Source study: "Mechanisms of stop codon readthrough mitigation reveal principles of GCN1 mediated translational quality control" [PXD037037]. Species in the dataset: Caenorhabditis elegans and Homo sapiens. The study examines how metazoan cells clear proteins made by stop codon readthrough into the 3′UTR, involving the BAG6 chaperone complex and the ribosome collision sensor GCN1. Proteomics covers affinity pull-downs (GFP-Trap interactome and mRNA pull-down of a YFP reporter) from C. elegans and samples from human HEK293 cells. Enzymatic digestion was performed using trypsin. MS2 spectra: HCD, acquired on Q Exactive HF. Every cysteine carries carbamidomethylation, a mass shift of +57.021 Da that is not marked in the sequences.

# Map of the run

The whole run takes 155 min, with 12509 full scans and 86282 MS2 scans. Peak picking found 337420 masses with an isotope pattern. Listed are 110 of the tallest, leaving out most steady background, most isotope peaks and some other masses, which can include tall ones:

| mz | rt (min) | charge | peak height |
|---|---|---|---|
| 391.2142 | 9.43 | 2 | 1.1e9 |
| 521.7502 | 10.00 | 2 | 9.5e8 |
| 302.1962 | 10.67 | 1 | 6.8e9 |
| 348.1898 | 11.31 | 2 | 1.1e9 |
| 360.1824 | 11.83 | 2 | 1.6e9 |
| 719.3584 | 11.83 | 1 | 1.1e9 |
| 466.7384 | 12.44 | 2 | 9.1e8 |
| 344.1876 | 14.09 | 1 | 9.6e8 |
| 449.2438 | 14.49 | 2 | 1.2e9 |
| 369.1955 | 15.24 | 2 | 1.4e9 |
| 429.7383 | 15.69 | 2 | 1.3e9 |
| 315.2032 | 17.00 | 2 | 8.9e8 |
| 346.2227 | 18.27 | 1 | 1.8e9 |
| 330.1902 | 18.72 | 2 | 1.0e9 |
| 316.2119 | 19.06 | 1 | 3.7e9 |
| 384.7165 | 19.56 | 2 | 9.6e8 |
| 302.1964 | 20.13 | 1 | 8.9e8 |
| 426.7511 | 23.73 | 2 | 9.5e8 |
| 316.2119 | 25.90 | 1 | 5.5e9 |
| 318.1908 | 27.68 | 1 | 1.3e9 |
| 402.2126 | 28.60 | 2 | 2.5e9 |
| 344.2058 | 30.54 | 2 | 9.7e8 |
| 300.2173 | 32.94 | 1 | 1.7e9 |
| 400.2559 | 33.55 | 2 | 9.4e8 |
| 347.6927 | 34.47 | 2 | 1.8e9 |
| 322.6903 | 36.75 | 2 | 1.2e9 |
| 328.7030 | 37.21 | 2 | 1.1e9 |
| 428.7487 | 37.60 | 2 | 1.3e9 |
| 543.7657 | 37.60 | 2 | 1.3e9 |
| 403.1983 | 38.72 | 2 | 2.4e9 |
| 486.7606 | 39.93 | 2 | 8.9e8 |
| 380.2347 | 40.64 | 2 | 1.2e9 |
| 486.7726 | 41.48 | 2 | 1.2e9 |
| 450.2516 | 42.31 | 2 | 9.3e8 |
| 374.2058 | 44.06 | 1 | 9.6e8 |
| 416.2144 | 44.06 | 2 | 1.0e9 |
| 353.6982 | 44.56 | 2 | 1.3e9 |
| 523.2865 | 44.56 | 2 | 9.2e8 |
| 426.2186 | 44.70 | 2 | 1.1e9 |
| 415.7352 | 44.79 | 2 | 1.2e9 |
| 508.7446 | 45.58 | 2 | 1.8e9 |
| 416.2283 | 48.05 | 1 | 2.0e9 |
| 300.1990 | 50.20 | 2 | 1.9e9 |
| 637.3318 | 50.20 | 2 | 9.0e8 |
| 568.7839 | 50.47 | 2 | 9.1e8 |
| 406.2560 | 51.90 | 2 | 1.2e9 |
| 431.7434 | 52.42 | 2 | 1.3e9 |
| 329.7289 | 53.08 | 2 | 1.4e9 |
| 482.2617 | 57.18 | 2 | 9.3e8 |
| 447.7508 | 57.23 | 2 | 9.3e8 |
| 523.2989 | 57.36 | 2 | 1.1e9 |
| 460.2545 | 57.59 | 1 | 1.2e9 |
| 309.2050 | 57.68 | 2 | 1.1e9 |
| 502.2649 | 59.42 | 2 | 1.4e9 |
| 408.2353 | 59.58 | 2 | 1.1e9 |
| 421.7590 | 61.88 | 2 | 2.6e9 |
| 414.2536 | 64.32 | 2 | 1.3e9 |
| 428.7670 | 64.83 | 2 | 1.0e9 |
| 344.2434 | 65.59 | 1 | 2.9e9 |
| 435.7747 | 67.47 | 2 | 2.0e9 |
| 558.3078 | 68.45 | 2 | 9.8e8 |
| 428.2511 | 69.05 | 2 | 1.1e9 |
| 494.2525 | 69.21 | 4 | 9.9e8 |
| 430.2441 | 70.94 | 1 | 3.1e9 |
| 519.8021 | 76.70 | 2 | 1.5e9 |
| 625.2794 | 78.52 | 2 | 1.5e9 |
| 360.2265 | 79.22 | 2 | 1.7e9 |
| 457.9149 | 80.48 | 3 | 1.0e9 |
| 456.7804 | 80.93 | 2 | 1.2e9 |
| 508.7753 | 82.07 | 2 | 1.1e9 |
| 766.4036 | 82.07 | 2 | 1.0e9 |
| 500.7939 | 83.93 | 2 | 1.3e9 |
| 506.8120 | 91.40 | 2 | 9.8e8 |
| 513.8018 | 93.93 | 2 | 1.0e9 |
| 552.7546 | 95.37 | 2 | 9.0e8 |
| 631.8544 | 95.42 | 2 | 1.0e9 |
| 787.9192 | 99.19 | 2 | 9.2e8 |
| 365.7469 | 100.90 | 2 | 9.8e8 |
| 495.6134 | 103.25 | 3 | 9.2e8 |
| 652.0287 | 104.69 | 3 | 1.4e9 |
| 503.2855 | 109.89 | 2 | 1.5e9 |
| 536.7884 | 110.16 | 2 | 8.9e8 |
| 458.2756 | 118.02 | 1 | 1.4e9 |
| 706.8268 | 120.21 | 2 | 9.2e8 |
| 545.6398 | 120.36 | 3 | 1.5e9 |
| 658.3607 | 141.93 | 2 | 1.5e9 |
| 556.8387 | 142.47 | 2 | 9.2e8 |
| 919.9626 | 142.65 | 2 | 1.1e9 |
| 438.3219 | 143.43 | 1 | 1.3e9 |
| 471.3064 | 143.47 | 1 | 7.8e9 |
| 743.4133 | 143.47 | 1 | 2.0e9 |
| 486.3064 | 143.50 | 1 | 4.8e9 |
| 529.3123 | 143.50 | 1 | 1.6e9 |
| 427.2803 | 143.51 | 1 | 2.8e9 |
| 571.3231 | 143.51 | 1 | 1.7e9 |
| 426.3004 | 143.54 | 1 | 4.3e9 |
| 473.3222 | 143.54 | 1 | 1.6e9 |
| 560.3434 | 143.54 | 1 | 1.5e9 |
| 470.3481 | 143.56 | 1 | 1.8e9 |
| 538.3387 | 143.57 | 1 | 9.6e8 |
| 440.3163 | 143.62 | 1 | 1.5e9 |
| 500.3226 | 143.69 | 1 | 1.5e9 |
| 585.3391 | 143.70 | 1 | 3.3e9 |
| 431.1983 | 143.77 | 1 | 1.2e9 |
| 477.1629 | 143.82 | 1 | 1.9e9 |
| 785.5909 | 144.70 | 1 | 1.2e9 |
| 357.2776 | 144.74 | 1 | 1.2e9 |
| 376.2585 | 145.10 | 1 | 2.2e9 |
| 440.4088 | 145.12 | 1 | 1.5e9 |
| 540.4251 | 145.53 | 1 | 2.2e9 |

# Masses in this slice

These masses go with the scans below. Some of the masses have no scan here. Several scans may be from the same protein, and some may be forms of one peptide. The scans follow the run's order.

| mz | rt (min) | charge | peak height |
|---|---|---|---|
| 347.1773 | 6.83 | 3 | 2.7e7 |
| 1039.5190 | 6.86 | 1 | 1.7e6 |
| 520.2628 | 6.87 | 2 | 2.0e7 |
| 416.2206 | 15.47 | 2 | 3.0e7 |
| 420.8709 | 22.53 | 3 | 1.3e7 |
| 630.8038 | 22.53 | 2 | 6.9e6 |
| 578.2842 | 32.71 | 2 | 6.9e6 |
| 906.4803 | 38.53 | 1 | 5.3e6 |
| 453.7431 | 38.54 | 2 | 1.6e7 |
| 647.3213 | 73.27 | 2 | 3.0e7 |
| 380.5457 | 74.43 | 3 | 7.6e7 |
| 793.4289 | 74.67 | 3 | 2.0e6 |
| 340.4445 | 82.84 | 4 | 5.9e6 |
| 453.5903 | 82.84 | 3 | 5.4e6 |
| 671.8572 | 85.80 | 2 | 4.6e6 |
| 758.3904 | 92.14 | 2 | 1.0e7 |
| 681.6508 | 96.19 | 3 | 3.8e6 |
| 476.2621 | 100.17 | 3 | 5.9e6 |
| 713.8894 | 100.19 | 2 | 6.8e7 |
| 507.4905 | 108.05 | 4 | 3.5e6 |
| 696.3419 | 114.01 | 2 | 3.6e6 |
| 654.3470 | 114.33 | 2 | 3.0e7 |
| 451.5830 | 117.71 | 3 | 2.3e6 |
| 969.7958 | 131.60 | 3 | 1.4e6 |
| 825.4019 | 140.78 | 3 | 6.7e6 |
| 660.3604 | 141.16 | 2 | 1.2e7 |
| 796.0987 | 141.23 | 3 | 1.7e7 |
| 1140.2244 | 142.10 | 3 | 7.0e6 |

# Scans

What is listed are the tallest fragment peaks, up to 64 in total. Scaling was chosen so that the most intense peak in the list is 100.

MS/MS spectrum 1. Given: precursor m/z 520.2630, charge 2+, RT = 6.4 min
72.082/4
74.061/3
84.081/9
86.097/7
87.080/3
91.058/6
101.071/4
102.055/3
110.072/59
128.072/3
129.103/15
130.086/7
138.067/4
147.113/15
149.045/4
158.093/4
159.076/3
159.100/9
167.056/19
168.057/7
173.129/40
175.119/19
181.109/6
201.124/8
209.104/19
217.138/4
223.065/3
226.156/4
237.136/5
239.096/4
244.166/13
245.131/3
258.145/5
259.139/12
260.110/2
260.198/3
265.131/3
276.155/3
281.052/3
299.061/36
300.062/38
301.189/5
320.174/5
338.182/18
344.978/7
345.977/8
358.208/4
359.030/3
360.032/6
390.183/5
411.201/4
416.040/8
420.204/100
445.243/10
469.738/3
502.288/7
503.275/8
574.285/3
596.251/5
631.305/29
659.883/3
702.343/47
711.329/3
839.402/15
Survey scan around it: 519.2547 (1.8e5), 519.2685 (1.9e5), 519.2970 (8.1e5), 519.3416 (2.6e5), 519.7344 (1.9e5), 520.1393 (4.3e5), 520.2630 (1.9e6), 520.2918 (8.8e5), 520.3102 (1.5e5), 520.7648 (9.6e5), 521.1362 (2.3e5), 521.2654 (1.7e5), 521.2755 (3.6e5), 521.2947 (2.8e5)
What each peak is: 72.082 [Imm-V], 74.061 [a1], 84.081 [Imm-K-NH3], 102.055 [Imm-E], 110.072 [Imm-H], 129.103 [y1-H2O], 130.086 [y1-NH3], 147.113 [y1], 173.129 [a2], 181.109 [internal-HA-CO], 201.124 [b2], 209.104 [internal-HA], 226.156 [y2-H2O], 237.136 [internal-VH], 244.166 [y2], 301.189 [y3], 320.174 [b3-H2O], 338.182 [b3], 358.208 [y4], 411.201 [y9-H2O++], 420.204 [y9++], 445.243 [y5], 469.738 [y10++], 574.285 [y6], 631.305 [y7], 702.343 [y8], 839.402 [y9]
First choice: TVHAGESGGPK, probability 99%

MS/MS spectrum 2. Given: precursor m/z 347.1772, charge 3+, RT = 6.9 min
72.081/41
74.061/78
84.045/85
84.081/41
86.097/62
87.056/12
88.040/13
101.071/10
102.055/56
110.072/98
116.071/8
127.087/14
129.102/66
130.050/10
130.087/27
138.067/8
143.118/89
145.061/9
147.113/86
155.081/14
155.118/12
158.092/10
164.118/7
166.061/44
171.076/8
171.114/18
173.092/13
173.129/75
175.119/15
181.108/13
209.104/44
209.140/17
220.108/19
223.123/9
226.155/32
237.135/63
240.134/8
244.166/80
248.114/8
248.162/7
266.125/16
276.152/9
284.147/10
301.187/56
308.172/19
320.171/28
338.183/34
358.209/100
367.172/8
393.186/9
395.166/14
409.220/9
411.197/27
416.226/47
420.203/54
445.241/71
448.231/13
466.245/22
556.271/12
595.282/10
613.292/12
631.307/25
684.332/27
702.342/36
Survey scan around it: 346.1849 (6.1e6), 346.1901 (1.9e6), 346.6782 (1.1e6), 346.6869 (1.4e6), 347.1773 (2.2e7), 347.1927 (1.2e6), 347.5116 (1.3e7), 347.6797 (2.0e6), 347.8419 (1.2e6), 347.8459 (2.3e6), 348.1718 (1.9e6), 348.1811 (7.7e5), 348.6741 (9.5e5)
The same neutral mass as scan 1, in a different charge state and at about the same time. Shared peaks include scan 1's y1, y2, y3, y4, y5, y7, y8 and y9++.
What each peak is: 72.081 [Imm-V], 74.061 [y1++], 84.045 [Imm-E-H2O], 84.081 [Imm-K-NH3], 102.055 [Imm-E], 110.072 [Imm-H], 127.087 [internal-GP-CO], 129.102 [y1-H2O], 130.087 [y1-NH3], 145.061 [internal-SG], 147.113 [y1], 155.081 [internal-GP], 173.129 [a2], 181.108 [internal-HA-CO], 209.104 [internal-HA], 209.140 [internal-VH-CO], 223.123 [y5++], 226.155 [y2-H2O], 237.135 [internal-VH], 244.166 [y2], 266.125 [internal-HAG], 301.187 [y3], 308.172 [internal-VHA], 320.171 [b3-H2O], 338.183 [b3], 358.209 [y4], 395.166 [internal-HAGE], 409.220 [b4], 411.197 [y9-H2O++], 420.203 [y9++], 445.241 [y5], 448.231 [b5-H2O], 466.245 [b5], 556.271 [y6-H2O], 595.282 [b6], 613.292 [y7-H2O], 631.307 [y7], 684.332 [y8-H2O], 702.342 [y8]
First choice: TVHAGESGGPK, probability 99%

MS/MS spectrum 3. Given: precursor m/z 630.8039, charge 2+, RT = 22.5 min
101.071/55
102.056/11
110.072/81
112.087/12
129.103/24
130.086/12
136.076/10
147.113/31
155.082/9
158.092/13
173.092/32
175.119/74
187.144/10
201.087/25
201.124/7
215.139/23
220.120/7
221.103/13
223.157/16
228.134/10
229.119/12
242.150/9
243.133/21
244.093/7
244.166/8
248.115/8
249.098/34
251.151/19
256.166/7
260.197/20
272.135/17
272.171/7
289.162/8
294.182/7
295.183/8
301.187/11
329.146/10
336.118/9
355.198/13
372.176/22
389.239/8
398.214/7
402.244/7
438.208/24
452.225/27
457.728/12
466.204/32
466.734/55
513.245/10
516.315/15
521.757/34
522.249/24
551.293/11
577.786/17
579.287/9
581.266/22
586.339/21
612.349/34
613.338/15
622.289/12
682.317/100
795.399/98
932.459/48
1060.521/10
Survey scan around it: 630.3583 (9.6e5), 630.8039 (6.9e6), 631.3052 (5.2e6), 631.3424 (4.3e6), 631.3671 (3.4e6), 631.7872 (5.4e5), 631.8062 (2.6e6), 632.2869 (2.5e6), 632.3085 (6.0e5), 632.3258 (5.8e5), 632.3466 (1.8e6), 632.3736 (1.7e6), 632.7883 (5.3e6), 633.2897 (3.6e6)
What each peak is: 101.071 [Imm-Q], 102.056 [Imm-E], 110.072 [Imm-H], 112.087 [Imm-R-NH3], 136.076 [Imm-Y], 158.092 [y1-NH3], 173.092 [a2], 175.119 [y1], 187.144 [internal-LT-CO], 201.087 [b2], 215.139 [internal-LT], 223.157 [internal-HL-CO], 251.151 [internal-HL], 272.135 [y2-NH3], 289.162 [y2], 329.146 [b3], 438.208 [a4], 452.225 [y3], 457.728 [y7-H2O++], 466.204 [b4], 466.734 [y7++], 521.757 [y8-H2O++], 522.249 [y8-NH3++], 551.293 [a5], 579.287 [b5], 581.266 [y4], 622.289 [prec-NH3++], 682.317 [y5], 795.399 [y6], 932.459 [y7], 1060.521 [y8]
First choice: AEQHLTEYNR, probability 99%

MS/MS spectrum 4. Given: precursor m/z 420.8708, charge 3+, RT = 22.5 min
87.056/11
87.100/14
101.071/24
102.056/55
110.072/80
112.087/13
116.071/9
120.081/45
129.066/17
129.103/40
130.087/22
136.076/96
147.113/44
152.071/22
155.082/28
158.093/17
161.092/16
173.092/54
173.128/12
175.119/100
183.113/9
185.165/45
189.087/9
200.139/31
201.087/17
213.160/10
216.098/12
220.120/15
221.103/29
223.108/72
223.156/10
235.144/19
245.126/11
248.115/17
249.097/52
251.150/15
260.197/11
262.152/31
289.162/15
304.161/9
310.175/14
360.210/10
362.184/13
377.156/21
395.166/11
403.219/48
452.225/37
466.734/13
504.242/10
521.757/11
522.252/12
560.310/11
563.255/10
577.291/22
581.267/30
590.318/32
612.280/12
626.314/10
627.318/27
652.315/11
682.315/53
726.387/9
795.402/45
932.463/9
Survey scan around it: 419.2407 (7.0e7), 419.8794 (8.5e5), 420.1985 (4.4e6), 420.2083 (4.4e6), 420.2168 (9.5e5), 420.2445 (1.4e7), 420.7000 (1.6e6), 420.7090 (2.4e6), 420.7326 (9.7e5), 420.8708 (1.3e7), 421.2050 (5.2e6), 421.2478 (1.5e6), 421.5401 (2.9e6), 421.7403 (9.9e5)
Same neutral mass as scan 3, at another charge and at about the same time. The peaks in common include scan 3's y1, y2, y3, y4, y5, y6, y7 and y7++.
What each peak is: 87.056 [Imm-N], 101.071 [Imm-Q], 102.056 [Imm-E], 110.072 [Imm-H], 112.087 [Imm-R-NH3], 136.076 [Imm-Y], 158.093 [y1-NH3], 173.092 [a2], 175.119 [y1], 201.087 [b2], 289.162 [y2], 377.156 [internal-EQH-H2O], 395.166 [internal-EQH], 452.225 [y3], 466.734 [y7++], 521.757 [y8-H2O++], 522.252 [y8-NH3++], 563.255 [y4-H2O], 581.267 [y4], 682.315 [y5], 795.402 [y6], 932.463 [y7]
First choice: AEQHLTEYNR, probability 99%

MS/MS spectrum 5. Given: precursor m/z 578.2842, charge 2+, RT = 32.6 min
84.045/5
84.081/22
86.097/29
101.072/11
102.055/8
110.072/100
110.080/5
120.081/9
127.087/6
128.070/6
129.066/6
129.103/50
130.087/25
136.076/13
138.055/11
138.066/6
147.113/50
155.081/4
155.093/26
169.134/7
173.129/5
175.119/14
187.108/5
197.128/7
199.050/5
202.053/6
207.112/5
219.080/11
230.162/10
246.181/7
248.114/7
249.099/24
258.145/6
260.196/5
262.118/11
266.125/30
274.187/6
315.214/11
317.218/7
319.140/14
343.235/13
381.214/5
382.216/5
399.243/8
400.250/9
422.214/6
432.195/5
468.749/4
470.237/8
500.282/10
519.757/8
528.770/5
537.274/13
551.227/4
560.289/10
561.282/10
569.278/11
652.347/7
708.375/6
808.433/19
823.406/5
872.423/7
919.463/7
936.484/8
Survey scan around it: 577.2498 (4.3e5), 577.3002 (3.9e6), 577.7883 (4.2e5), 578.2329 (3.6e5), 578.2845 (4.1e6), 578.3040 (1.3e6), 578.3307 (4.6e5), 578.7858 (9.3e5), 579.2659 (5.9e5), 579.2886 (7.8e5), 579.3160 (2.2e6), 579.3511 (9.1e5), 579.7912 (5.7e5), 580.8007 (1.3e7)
What each peak is: 84.045 [Imm-E-H2O], 86.097 [Imm-L/I], 102.055 [Imm-E], 110.072 [Imm-H], 155.081 [b2-CH4SO], 175.119 [y1], 219.080 [b2], 274.187 [y2], 319.140 [b6-H2O++], 468.749 [y8++], 500.282 [y4], 569.278 [prec-NH3++], 708.375 [y6], 823.406 [y7], 919.463 [y8-NH3], 936.484 [y8]
First choice: AM[Oxidation]LDAHPEVR as its M+1 isotope, probability 60%

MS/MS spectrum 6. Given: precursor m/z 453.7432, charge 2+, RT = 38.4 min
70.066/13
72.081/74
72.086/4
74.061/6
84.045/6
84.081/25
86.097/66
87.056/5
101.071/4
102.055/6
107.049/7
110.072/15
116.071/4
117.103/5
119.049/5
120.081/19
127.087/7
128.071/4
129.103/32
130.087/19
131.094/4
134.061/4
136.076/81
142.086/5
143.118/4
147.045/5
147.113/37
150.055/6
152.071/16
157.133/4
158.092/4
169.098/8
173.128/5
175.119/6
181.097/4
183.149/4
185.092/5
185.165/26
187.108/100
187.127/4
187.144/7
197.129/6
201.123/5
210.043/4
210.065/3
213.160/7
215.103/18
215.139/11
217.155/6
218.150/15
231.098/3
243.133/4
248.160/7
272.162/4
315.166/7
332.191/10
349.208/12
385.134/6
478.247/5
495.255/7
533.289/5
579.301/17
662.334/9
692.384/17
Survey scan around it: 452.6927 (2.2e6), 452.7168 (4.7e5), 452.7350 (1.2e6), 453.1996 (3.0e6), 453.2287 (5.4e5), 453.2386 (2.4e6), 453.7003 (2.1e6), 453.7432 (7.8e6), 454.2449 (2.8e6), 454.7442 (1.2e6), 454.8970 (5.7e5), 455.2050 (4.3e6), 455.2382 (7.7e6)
What each peak is: 72.081 [Imm-V], 74.061 [Imm-T], 84.045 [Imm-E-H2O], 84.081 [Imm-K-NH3], 86.097 [Imm-L/I], 102.055 [Imm-E], 129.103 [y1-H2O], 130.087 [y1-NH3], 147.113 [y1], 185.165 [internal-VL-CO], 187.108 [a2], 187.144 [internal-LT-CO], 197.129 [internal-LT-H2O], 213.160 [internal-VL], 215.103 [b2], 215.139 [internal-LT], 231.098 [internal-TE], 248.160 [y2], 349.208 [y3], 478.247 [y4], 579.301 [y5], 692.384 [y6]
First choice: DVLTETTK, probability 99%

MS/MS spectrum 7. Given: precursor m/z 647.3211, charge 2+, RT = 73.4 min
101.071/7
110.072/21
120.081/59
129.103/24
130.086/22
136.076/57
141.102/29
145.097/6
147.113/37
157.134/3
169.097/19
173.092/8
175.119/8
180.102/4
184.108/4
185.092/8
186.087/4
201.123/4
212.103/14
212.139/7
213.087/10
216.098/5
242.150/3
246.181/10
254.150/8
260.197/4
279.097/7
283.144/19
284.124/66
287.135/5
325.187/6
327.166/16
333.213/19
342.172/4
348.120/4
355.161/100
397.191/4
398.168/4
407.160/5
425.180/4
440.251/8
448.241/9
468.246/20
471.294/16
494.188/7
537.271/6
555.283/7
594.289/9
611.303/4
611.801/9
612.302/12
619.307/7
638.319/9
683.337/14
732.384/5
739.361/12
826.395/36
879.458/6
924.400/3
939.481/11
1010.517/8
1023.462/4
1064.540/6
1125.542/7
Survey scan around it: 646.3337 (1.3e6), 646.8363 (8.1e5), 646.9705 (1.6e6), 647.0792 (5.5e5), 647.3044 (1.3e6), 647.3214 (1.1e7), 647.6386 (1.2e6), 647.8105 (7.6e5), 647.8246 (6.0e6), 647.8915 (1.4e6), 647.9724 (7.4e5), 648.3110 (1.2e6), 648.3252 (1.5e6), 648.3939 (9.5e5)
What each peak is: 101.071 [a1], 120.081 [Imm-F], 175.119 [y1], 212.103 [b2-H2O], 213.087 [b2-NH3], 287.135 [b3], 398.168 [b4-NH3], 619.307 [y5], 638.319 [prec-H2O++], 732.384 [y6], 879.458 [y7], 1064.540 [y9]
First choice: QTGQFIEEVSR, probability 75% / KNGDFDELDIK, probability 5%
Another sequence also explains some of the peaks.

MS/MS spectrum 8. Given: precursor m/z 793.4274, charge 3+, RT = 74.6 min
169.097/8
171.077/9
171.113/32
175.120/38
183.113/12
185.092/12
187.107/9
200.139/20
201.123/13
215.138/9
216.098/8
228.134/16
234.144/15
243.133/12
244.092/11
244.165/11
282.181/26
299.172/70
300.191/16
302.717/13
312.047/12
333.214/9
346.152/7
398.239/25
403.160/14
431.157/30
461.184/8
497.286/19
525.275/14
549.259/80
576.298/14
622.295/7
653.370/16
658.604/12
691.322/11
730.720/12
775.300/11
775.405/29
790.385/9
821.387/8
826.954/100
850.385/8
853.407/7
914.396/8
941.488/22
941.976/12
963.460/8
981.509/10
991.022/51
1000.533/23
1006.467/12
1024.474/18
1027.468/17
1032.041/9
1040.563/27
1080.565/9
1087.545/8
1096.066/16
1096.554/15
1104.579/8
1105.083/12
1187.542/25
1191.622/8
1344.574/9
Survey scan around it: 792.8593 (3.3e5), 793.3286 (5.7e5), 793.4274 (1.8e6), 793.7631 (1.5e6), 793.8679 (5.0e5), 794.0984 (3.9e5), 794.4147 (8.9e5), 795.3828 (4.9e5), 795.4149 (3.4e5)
What each peak is: 171.113 [b2], 234.144 [y2], 299.172 [b3], 333.214 [y3], 398.239 [b4], 525.275 [internal-PGRVD], 576.298 [y5], 653.370 [internal-PGRVDK], 691.322 [y6], 790.385 [y7], 826.954 [y15++], 941.488 [y17++], 991.022 [y18++], 1000.533 [y9], 1032.041 [y19-NH3++], 1040.563 [y19++], 1096.066 [y20-NH3++], 1104.579 [y20++], 1105.083 [y20++ iso1]
First choice: AVQVVNDPGRVDKPIVDNEVSK, probability 99%

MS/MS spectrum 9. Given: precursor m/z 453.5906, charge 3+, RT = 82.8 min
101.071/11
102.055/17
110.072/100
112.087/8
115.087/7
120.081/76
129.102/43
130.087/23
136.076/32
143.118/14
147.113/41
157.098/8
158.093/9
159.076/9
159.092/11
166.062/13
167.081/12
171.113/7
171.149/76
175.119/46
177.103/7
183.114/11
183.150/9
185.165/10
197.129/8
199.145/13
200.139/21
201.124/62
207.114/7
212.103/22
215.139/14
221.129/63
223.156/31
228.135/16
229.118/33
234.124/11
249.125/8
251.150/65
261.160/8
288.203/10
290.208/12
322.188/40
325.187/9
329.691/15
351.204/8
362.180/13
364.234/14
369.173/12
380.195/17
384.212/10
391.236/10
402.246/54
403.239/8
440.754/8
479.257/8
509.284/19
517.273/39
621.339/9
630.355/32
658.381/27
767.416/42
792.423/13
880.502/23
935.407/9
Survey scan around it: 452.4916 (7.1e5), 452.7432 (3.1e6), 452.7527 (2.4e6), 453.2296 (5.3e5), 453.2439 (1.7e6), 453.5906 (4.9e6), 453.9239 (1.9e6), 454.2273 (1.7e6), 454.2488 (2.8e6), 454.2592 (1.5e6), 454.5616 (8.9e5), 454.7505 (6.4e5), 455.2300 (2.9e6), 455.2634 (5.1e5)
What each peak is: 102.055 [Imm-E], 110.072 [Imm-H], 112.087 [Imm-R-NH3], 158.093 [y1-NH3], 175.119 [y1], 201.124 [a2], 228.135 [internal-GAV], 229.118 [b2], 362.180 [internal-ELH-H2O], 364.234 [internal-LHL], 380.195 [internal-ELH], 384.212 [y7++], 402.246 [y4], 440.754 [y8++], 479.257 [b4], 509.284 [y9++], 517.273 [y5], 621.339 [y11-H2O++], 630.355 [y6], 767.416 [y7], 880.502 [y8]
First choice: VELHLHLDGAVR, probability 99%

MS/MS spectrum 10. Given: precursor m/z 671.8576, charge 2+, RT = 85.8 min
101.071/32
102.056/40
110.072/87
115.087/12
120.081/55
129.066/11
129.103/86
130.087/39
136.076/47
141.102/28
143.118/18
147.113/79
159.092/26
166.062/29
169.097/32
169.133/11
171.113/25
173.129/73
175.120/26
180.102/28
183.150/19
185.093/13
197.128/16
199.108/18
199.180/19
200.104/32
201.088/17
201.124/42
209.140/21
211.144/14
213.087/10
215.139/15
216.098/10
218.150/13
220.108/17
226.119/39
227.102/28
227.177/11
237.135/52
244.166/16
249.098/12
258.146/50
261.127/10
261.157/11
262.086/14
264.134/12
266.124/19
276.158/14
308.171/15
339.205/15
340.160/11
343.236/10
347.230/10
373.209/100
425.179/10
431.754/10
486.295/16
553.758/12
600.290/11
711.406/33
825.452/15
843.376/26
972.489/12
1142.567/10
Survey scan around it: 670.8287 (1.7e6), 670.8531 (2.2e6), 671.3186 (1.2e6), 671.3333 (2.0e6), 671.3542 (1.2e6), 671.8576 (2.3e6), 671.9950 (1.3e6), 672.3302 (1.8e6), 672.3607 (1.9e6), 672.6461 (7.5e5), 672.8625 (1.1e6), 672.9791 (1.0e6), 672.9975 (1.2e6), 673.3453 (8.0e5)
What each peak is: 101.071 [Imm-Q], 102.056 [Imm-E], 129.103 [y1-H2O], 130.087 [y1-NH3], 147.113 [y1], 173.129 [a2], 201.124 [b2], 258.146 [b3], 276.158 [y2], 339.205 [internal-PQI], 340.160 [internal-NPQ], 373.209 [y3], 486.295 [y4], 711.406 [y6], 825.452 [y7], 972.489 [y8]
First choice: SLGLM[Oxidation]NPQIPEK, probability 99%

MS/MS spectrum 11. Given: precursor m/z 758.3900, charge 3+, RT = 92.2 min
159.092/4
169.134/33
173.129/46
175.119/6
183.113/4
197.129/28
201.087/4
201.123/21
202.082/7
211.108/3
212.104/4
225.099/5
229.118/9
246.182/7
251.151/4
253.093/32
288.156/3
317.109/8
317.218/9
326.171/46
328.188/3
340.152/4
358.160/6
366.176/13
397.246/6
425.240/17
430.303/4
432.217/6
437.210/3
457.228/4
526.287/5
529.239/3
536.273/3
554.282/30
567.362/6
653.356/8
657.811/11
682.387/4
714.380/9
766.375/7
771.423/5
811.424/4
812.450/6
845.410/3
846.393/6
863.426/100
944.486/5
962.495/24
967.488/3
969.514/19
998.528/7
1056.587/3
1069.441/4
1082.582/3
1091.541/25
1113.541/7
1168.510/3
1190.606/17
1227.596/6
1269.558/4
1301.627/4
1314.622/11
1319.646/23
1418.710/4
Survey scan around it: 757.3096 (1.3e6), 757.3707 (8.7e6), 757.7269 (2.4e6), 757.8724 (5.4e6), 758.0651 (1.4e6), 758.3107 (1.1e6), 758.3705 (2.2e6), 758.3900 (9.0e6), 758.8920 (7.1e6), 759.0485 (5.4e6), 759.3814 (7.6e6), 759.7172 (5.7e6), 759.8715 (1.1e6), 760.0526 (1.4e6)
What each peak is: 201.123 [y2-NH3], 317.218 [y3], 430.303 [y4], 714.380 [y13++], 771.423 [y7]
First choice: LGYDPNANPPNYGKPDELVAK as its M+1 isotope, probability 55%

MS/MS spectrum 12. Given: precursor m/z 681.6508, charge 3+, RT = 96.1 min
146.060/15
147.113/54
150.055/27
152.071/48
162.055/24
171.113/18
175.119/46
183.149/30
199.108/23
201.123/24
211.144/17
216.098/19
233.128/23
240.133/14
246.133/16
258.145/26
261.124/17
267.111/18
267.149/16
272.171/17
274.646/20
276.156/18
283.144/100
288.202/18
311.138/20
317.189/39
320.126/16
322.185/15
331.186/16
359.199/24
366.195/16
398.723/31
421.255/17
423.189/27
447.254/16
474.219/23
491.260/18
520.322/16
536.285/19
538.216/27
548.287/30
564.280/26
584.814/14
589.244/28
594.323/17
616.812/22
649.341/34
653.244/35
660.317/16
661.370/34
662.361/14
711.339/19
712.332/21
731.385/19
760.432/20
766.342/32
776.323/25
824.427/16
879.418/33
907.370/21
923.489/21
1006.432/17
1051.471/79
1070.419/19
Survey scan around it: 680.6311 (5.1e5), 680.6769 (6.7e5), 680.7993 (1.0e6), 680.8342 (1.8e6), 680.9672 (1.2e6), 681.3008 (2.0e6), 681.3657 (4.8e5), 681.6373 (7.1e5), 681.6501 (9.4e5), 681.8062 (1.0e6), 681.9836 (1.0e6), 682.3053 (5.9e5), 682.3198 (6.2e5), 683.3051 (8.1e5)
What each peak is: 147.113 [y1], 366.195 [y6++], 447.254 [y4], 594.323 [y5], 660.317 [prec-CH4SO+++], 731.385 [y6], 776.323 [b6], 907.370 [b7], 1006.432 [b8-CH4SO], 1070.419 [b8]
First choice: VM[Oxidation]RDEEMYLEHFVNSK, probability 85%

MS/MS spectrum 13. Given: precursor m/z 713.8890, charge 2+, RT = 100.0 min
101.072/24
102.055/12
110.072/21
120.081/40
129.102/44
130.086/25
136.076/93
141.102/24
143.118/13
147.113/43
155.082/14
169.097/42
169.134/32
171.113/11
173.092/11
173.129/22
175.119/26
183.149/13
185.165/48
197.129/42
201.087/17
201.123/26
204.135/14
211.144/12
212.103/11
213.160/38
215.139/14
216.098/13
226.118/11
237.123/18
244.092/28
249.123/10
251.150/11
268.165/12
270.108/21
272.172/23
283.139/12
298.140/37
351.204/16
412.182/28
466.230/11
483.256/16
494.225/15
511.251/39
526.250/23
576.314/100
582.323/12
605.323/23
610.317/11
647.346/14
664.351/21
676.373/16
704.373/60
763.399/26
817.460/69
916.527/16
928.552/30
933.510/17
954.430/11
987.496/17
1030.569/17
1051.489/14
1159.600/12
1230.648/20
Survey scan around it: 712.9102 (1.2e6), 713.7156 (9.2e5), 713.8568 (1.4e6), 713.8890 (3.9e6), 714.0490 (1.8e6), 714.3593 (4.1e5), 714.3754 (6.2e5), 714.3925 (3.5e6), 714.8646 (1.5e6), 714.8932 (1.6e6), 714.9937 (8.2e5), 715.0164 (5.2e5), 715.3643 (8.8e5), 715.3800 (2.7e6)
What each peak is: 102.055 [Imm-E], 120.081 [Imm-F], 129.102 [y1-H2O], 130.086 [y1-NH3], 147.113 [y1], 169.134 [a2], 197.129 [b2], 226.118 [internal-GAP], 268.165 [b3], 283.139 [internal-GAPG], 298.140 [internal-PAE], 351.204 [y3], 412.182 [internal-PAEN], 483.256 [a5], 494.225 [b5-NH3], 511.251 [b5], 576.314 [y6], 582.323 [a6], 610.317 [b6], 647.346 [y7], 664.351 [y14++], 704.373 [y8], 763.399 [b8-NH3], 817.460 [y9], 916.527 [y10], 1030.569 [y11], 1159.600 [y12], 1230.648 [y13]
First choice: VPAENVLGAPGAGFK, probability 99%

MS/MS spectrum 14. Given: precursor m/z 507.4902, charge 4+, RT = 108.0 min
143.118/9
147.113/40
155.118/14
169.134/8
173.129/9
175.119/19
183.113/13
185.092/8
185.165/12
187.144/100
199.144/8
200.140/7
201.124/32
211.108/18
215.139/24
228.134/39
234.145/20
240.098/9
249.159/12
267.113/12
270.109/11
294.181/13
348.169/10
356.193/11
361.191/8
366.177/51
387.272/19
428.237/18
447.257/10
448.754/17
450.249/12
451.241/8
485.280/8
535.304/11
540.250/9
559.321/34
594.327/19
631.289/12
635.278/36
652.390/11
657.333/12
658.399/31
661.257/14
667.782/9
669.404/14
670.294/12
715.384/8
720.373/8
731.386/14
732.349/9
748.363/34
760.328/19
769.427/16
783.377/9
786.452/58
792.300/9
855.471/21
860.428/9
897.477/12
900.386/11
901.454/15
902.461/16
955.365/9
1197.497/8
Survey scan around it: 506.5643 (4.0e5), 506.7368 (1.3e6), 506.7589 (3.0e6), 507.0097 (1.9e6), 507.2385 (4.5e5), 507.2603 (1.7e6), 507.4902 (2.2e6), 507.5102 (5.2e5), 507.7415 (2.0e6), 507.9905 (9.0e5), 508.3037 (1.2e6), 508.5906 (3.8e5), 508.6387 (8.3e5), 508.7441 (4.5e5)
Compared with scan 12, this peptide measures about 16.00 Da lighter. Recurring here: scan 12's y1, y4, y5 and y6. Shifted by that mass: scan 12's b6 to 760.328.
What each peak is: 147.113 [y1], 234.145 [y2], 447.257 [y4], 594.327 [y5], 631.289 [b5], 731.386 [y6], 760.328 [b6], 860.428 [y7]
First choice: VMRDEEMYLEHFVNSK, probability 90%

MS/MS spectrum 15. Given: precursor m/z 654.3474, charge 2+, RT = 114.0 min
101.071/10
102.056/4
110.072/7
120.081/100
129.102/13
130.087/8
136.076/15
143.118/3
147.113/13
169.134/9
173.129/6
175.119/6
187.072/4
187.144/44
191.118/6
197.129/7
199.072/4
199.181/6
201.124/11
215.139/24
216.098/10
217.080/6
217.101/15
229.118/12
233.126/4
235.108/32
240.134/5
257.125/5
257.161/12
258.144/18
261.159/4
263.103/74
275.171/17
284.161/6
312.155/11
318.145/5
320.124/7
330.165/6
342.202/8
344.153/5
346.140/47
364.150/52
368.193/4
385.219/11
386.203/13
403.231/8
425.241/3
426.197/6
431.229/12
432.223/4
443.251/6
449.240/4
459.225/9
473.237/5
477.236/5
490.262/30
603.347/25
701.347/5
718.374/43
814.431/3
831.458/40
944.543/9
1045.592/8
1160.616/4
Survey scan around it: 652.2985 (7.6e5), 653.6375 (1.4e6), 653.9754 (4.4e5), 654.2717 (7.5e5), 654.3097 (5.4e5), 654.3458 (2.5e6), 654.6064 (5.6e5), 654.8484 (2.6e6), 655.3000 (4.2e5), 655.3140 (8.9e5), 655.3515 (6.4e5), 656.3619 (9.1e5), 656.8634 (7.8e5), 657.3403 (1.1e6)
What each peak is: 101.071 [Imm-Q], 120.081 [Imm-F], 129.102 [y1-H2O], 130.087 [y1-NH3], 147.113 [y1], 173.129 [internal-LS-CO], 187.144 [internal-TL-CO], 197.129 [internal-TL-H2O], 199.072 [internal-DT-H2O], 201.124 [internal-LS], 215.139 [internal-TL], 216.098 [internal-SQ], 217.080 [internal-DT], 229.118 [internal-ID], 235.108 [a2], 257.125 [internal-QQ], 257.161 [y2-H2O], 258.144 [y2-NH3], 263.103 [b2], 275.171 [y2], 312.155 [internal-DTL-H2O], 330.165 [internal-DTL], 342.202 [internal-LID], 346.140 [b3-H2O], 364.150 [b3], 385.219 [y3-H2O], 386.203 [y3-NH3], 403.231 [y3], 443.251 [internal-DTLI], 449.240 [a4], 459.225 [b4-H2O], 473.237 [y4-NH3], 477.236 [b4], 490.262 [y4], 603.347 [y5], 701.347 [y6-NH3], 718.374 [y6], 814.431 [y7-NH3], 831.458 [y7], 944.543 [y8], 1045.592 [y9], 1160.616 [y10]
First choice: FDTLIDLSQQK, probability 99%

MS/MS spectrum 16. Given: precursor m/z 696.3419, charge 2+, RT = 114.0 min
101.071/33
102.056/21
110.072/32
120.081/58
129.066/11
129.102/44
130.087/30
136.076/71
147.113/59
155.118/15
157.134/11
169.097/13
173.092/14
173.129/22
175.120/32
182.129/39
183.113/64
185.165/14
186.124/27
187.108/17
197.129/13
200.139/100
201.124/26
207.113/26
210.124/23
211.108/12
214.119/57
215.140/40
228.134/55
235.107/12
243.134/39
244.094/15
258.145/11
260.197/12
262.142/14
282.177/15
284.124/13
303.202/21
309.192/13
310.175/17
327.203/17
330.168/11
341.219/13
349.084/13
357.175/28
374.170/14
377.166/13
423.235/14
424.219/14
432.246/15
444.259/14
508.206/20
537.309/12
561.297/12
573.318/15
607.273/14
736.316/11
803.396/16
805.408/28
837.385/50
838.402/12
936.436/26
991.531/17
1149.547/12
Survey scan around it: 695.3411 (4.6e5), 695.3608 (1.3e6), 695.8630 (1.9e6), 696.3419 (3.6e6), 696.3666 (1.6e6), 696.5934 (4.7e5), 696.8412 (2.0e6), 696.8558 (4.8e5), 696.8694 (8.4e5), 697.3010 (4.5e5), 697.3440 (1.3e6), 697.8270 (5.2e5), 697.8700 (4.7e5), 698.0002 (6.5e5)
What each peak is: 102.056 [Imm-E], 129.102 [y1-H2O], 130.087 [y1-NH3], 147.113 [y1], 215.140 [a2], 243.134 [b2], 262.142 [y2], 330.168 [internal-VTE], 357.175 [b3], 377.166 [y3], 508.206 [y4], 537.309 [b5-H2O], 607.273 [y5], 736.316 [y6], 936.436 [y8], 1149.547 [y10]
First choice: IENVVTEVMDDK, probability 99%

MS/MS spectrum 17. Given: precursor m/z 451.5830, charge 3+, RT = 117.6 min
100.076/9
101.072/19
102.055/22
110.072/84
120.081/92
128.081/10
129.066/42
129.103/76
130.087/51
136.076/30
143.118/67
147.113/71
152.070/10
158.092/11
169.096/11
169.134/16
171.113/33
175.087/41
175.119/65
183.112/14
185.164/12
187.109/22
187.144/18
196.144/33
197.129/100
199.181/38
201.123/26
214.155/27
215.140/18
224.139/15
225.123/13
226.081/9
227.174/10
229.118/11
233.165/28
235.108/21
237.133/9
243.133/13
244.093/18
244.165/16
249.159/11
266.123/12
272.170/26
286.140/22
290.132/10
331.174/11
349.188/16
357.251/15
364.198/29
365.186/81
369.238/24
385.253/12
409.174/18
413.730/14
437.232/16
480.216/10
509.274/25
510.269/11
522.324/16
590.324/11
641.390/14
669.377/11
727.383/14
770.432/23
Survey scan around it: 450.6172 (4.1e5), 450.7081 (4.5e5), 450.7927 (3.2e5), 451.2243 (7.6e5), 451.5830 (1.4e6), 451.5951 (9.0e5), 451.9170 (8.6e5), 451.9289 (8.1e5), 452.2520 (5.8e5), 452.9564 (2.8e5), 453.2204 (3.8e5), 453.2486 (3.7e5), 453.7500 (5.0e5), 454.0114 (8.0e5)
What each peak is: 101.072 [a1], 110.072 [Imm-H], 129.103 [y1-H2O], 130.087 [y1-NH3], 147.113 [y1], 214.155 [a2], 224.139 [b2-H2O], 225.123 [b2-NH3], 286.140 [internal-GLD], 331.174 [y2-H2O], 349.188 [y2], 364.198 [y5++], 413.730 [y6++], 437.232 [b8-H2O++], 480.216 [internal-DVHQ], 509.274 [b5-H2O], 590.324 [y4], 727.383 [y5]
First choice: QIGLDVHQLW[Oxidation]K, probability 90%

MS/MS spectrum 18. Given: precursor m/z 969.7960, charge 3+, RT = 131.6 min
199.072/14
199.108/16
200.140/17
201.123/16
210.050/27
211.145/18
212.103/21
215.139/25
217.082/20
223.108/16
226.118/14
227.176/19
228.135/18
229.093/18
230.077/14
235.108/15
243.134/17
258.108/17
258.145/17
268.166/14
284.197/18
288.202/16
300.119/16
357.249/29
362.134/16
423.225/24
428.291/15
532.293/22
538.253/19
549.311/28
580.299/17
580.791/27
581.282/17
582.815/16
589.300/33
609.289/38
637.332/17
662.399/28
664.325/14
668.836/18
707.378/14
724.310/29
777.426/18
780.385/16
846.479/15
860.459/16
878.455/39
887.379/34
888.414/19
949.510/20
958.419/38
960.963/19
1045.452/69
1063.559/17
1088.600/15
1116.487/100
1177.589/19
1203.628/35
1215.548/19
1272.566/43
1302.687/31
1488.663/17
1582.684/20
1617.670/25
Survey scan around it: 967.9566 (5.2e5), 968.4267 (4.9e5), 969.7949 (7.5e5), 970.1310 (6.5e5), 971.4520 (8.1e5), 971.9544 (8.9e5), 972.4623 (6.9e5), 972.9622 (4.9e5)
What each peak is: 199.072 [internal-DT-H2O], 200.140 [a2], 215.139 [internal-IE-CO], 217.082 [internal-DT], 227.176 [internal-LI], 228.135 [b2], 229.093 [internal-NN], 235.108 [internal-AY], 243.134 [internal-IE], 258.145 [y2-H2O], 423.225 [y3], 532.293 [b5-NH3], 538.253 [y4], 549.311 [b5], 580.299 [b11-H2O++], 580.791 [b11-NH3++], 589.300 [b11++], 609.289 [y5], 637.332 [b12-NH3++], 662.399 [b6], 724.310 [y6], 777.426 [b7], 860.459 [b8-H2O], 887.379 [y7], 949.510 [b9], 958.419 [y8], 1045.452 [y9], 1063.559 [b10], 1116.487 [y10], 1177.589 [b11], 1215.548 [y11], 1272.566 [y12], 1488.663 [y14], 1617.670 [y15]
First choice: QVHALIDTANNIEDTGVASAYDADFEK, probability 98%

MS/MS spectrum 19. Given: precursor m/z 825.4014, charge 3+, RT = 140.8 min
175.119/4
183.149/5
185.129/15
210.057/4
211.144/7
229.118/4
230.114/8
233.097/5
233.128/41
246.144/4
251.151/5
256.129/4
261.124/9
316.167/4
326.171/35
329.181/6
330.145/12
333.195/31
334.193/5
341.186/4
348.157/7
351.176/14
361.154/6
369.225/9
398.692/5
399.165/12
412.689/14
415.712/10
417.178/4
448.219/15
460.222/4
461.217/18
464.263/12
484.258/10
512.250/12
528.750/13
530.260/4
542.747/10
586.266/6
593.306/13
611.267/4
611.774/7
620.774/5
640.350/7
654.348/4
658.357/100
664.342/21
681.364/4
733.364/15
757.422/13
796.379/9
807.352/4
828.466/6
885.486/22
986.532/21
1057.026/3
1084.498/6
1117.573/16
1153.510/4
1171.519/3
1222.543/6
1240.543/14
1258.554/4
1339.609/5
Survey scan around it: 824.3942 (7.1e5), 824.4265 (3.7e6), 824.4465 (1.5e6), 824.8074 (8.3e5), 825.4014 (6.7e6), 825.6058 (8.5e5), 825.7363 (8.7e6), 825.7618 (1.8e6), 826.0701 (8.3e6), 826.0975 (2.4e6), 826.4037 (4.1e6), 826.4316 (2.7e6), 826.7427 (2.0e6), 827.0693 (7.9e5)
What each peak is: 183.149 [internal-PL-CO], 211.144 [internal-PL], 229.118 [internal-LD], 230.114 [internal-TGA], 233.097 [internal-MT], 233.128 [internal-PY-CO], 251.151 [internal-HL], 261.124 [internal-PY], 316.167 [y2-NH3], 326.171 [internal-PLD], 329.181 [internal-TGAV], 330.145 [internal-PYS-H2O], 333.195 [y2], 348.157 [internal-PYS], 351.176 [b3], 361.154 [internal-MTGA], 412.689 [b7++], 448.219 [y3], 461.217 [b8++], 464.263 [b4], 512.250 [internal-PLDW], 542.747 [b9++], 586.266 [b10++], 593.306 [b5], 620.774 [b11-H2O++], 640.350 [y5-H2O], 658.357 [y5], 664.342 [b6], 757.422 [y6], 807.352 [b7-NH3], 828.466 [y7], 885.486 [y8], 986.532 [y9], 1084.498 [b9], 1117.573 [y10], 1153.510 [b10-H2O], 1171.519 [b10], 1240.543 [b11-H2O], 1258.554 [b11], 1339.609 [b12-H2O]
First choice: NVHLEACPYSSVMTGAVPLDWK, probability 99%

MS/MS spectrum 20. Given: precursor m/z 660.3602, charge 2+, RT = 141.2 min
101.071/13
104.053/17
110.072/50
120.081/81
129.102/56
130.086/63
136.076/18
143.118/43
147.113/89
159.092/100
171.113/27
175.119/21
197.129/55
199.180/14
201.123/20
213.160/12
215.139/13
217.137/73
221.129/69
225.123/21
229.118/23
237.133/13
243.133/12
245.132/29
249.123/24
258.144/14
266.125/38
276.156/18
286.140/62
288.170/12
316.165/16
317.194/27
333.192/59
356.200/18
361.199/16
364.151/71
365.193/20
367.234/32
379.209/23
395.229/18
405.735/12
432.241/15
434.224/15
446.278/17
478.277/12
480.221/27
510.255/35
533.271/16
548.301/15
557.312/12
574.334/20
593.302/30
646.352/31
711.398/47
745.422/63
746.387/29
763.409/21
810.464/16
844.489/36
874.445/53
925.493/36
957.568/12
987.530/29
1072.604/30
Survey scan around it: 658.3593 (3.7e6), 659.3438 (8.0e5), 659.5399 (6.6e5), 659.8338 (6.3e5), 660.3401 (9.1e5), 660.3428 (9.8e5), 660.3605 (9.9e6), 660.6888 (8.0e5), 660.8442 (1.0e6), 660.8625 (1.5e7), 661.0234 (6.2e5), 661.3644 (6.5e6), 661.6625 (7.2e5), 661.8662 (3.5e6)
What each peak is: 101.071 [Imm-Q], 110.072 [Imm-H], 129.102 [y1-H2O], 130.086 [y1-NH3], 147.113 [y1], 159.092 [Imm-W], 197.129 [a2], 225.123 [b2], 286.140 [internal-GLD], 316.165 [y2-NH3], 333.192 [y2], 356.200 [y5++], 365.193 [internal-VHQ], 367.234 [a4], 379.209 [internal-HQL], 395.229 [b4], 405.735 [y6++], 446.278 [y3], 478.277 [internal-VHQL], 480.221 [internal-DVHQ], 510.255 [b5], 548.301 [y9++], 557.312 [y4-NH3], 574.334 [y4], 711.398 [y5], 746.387 [b7], 810.464 [y6], 874.445 [b8], 925.493 [y7], 987.530 [b9]
First choice: [Gln->pyro-Glu]-QIGLDVHQLWK, probability 99%

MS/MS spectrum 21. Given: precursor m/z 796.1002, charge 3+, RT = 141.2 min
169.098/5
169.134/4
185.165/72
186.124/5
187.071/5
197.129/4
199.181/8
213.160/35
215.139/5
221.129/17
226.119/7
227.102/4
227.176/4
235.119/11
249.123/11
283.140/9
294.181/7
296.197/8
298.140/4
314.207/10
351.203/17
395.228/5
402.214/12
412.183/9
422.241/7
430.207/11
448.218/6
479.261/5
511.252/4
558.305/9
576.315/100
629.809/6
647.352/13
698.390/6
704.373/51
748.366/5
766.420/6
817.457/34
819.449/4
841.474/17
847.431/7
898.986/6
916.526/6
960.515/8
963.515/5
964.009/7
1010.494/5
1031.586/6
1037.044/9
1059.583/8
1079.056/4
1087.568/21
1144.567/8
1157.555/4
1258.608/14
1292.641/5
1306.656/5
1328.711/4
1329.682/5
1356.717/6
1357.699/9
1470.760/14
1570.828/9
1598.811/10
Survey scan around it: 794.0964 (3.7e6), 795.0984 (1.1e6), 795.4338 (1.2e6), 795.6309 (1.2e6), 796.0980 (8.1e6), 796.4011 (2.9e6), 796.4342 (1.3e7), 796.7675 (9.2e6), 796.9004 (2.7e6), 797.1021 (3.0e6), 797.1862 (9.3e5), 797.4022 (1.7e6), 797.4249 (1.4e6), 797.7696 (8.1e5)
Against scan 13, the neutral mass is about 959.52 Da heavier. The peaks in common include scan 13's y3, y6, y7, y8, y9 and y10. Shifted by that mass: scan 13's b5 to 1470.760 (b13 here).
What each peak is: 169.098 [internal-PA], 169.134 [internal-VP-CO], 185.165 [a2], 197.129 [internal-VP], 213.160 [b2], 215.139 [internal-IT], 221.129 [internal-TF-CO], 226.119 [internal-GAP], 249.123 [internal-TF], 283.140 [internal-GAPG], 294.181 [y2], 296.197 [b3-H2O], 298.140 [internal-PAE], 314.207 [b3], 351.203 [y3], 412.183 [internal-PAEN], 422.241 [y4], 430.207 [internal-PGAGF], 479.261 [y5], 511.252 [internal-PAENV], 576.315 [y6], 647.352 [y7], 704.373 [y8], 817.457 [y9], 841.474 [y17++], 898.986 [y18++], 916.526 [y10], 960.515 [b8], 963.515 [y19++], 964.009 [y19++ iso1], 1031.586 [a9], 1037.044 [y20++], 1059.583 [b9], 1079.056 [y21-NH3++], 1087.568 [y21++], 1356.717 [b12], 1470.760 [b13]
First choice: VITFEDVRVPAENVLGAPGAGFK, probability 99%

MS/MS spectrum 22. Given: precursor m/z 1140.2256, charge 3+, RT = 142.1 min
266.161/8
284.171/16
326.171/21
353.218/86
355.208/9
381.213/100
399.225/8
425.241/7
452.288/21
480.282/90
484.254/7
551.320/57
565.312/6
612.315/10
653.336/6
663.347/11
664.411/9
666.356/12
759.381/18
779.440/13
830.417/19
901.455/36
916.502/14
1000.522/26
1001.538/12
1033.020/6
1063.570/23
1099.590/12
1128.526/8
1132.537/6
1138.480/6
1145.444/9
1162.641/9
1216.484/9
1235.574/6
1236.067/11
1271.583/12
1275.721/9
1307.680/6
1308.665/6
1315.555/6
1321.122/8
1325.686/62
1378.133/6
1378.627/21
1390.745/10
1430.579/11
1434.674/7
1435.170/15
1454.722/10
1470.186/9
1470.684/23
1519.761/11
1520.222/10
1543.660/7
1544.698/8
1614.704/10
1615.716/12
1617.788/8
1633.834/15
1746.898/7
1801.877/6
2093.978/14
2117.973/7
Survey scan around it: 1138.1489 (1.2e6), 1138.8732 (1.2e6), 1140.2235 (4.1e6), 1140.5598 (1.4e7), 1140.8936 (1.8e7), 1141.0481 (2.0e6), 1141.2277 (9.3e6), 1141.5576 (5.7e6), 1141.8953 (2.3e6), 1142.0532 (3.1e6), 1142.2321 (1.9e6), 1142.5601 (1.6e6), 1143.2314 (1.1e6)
What each peak is: 266.161 [y2-H2O], 284.171 [y2], 326.171 [internal-PEV], 353.218 [a4], 355.208 [y3], 381.213 [b4], 399.225 [internal-VAID], 425.241 [internal-PEVV], 452.288 [a5], 480.282 [b5], 484.254 [y4], 551.320 [b6], 612.315 [y5], 663.347 [y12++], 664.411 [b7], 759.381 [y6], 779.440 [b8], 830.417 [y7], 901.455 [y8], 1000.522 [y9], 1099.590 [y10], 1235.574 [y23++], 1236.067 [y23++ iso1], 1307.680 [y12-H2O], 1308.665 [y12-NH3], 1325.686 [y12], 1378.133 [y26++], 1434.674 [y27++], 1435.170 [y27++ iso1], 1454.722 [y13], 1470.186 [y28++], 1470.684 [y28++ iso1], 1617.788 [y14], 1801.877 [b19], 2093.978 [b21], 2117.973 [y19]
First choice: [Gln->pyro-Glu]-QLGVVAIDVAGSAHGADEQYEPEVVAAFQEAHK, probability 99%

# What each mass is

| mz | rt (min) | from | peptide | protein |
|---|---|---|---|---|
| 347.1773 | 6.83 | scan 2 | TVHAGESGGPK | adah-1 |
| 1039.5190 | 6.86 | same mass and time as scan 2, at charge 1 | TVHAGESGGPK | adah-1 |
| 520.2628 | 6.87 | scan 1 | TVHAGESGGPK | adah-1 |
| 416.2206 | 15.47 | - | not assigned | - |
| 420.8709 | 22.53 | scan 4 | AEQHLTEYNR | lam-1 |
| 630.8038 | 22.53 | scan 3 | AEQHLTEYNR | lam-1 |
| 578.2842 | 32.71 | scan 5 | AM[Oxidation]LDAHPEVR as its M+1 isotope (uncertain) | tpst-1 (or a close relative), if the peptide is right |
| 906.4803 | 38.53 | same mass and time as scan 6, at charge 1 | DVLTETTK | lam-1 |
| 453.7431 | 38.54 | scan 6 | DVLTETTK | lam-1 |
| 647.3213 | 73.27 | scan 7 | QTGQFIEEVSR (uncertain) | gpaa-1, if the peptide is right |
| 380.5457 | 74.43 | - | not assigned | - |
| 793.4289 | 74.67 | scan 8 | AVQVVNDPGRVDKPIVDNEVSK | tpst-1 |
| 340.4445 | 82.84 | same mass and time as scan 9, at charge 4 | VELHLHLDGAVR | adah-1 |
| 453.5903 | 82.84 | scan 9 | VELHLHLDGAVR | adah-1 |
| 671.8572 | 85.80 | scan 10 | SLGLM[Oxidation]NPQIPEK | acdh-10 |
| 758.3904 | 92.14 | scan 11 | LGYDPNANPPNYGKPDELVAK as its M+1 isotope (uncertain) | tpst-1, if the peptide is right |
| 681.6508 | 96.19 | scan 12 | VM[Oxidation]RDEEMYLEHFVNSK | adah-1 |
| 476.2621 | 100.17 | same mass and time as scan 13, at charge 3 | VPAENVLGAPGAGFK | acdh-10 |
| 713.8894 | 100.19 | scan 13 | VPAENVLGAPGAGFK | acdh-10 |
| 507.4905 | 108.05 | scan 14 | VMRDEEMYLEHFVNSK | adah-1 |
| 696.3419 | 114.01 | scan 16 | IENVVTEVMDDK | lam-1 |
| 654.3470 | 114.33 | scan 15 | FDTLIDLSQQK | adah-1 |
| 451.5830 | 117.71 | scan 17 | QIGLDVHQLW[Oxidation]K | adah-1 |
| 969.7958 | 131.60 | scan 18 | QVHALIDTANNIEDTGVASAYDADFEK | lam-1 |
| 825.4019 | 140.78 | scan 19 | NVHLEACPYSSVMTGAVPLDWK | adah-1 |
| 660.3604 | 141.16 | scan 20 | [Gln->pyro-Glu]-QIGLDVHQLWK | adah-1 |
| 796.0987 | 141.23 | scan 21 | VITFEDVRVPAENVLGAPGAGFK | acdh-10 |
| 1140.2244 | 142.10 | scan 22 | [Gln->pyro-Glu]-QLGVVAIDVAGSAHGADEQYEPEVVAAFQEAHK | adah-1 |

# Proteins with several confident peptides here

- Scans 1, 2, 9, 12, 14, 15, 17, 19, 20 and 22: 7 peptides of adenosine deaminase (adah-1, H2KYI5). These scans cover residues 52-74, 207-239, 245-255, 275-312 and 350-360 of its 391 residues.
- Scans 3, 4, 6, 16 and 18: 4 peptides of Laminin subunit beta-1 (lam-1, O44565). These scans cover residues 100-111, 731-740, 1210-1236 and 1474-1481 of its 1790 residues.
- Scans 10, 13 and 21: 3 peptides of Probable medium-chain specific acyl-CoA dehydrogenase 10, mitochondrial (acdh-10, Q22347). These scans cover residues 73-84 and 239-261 of its 417 residues.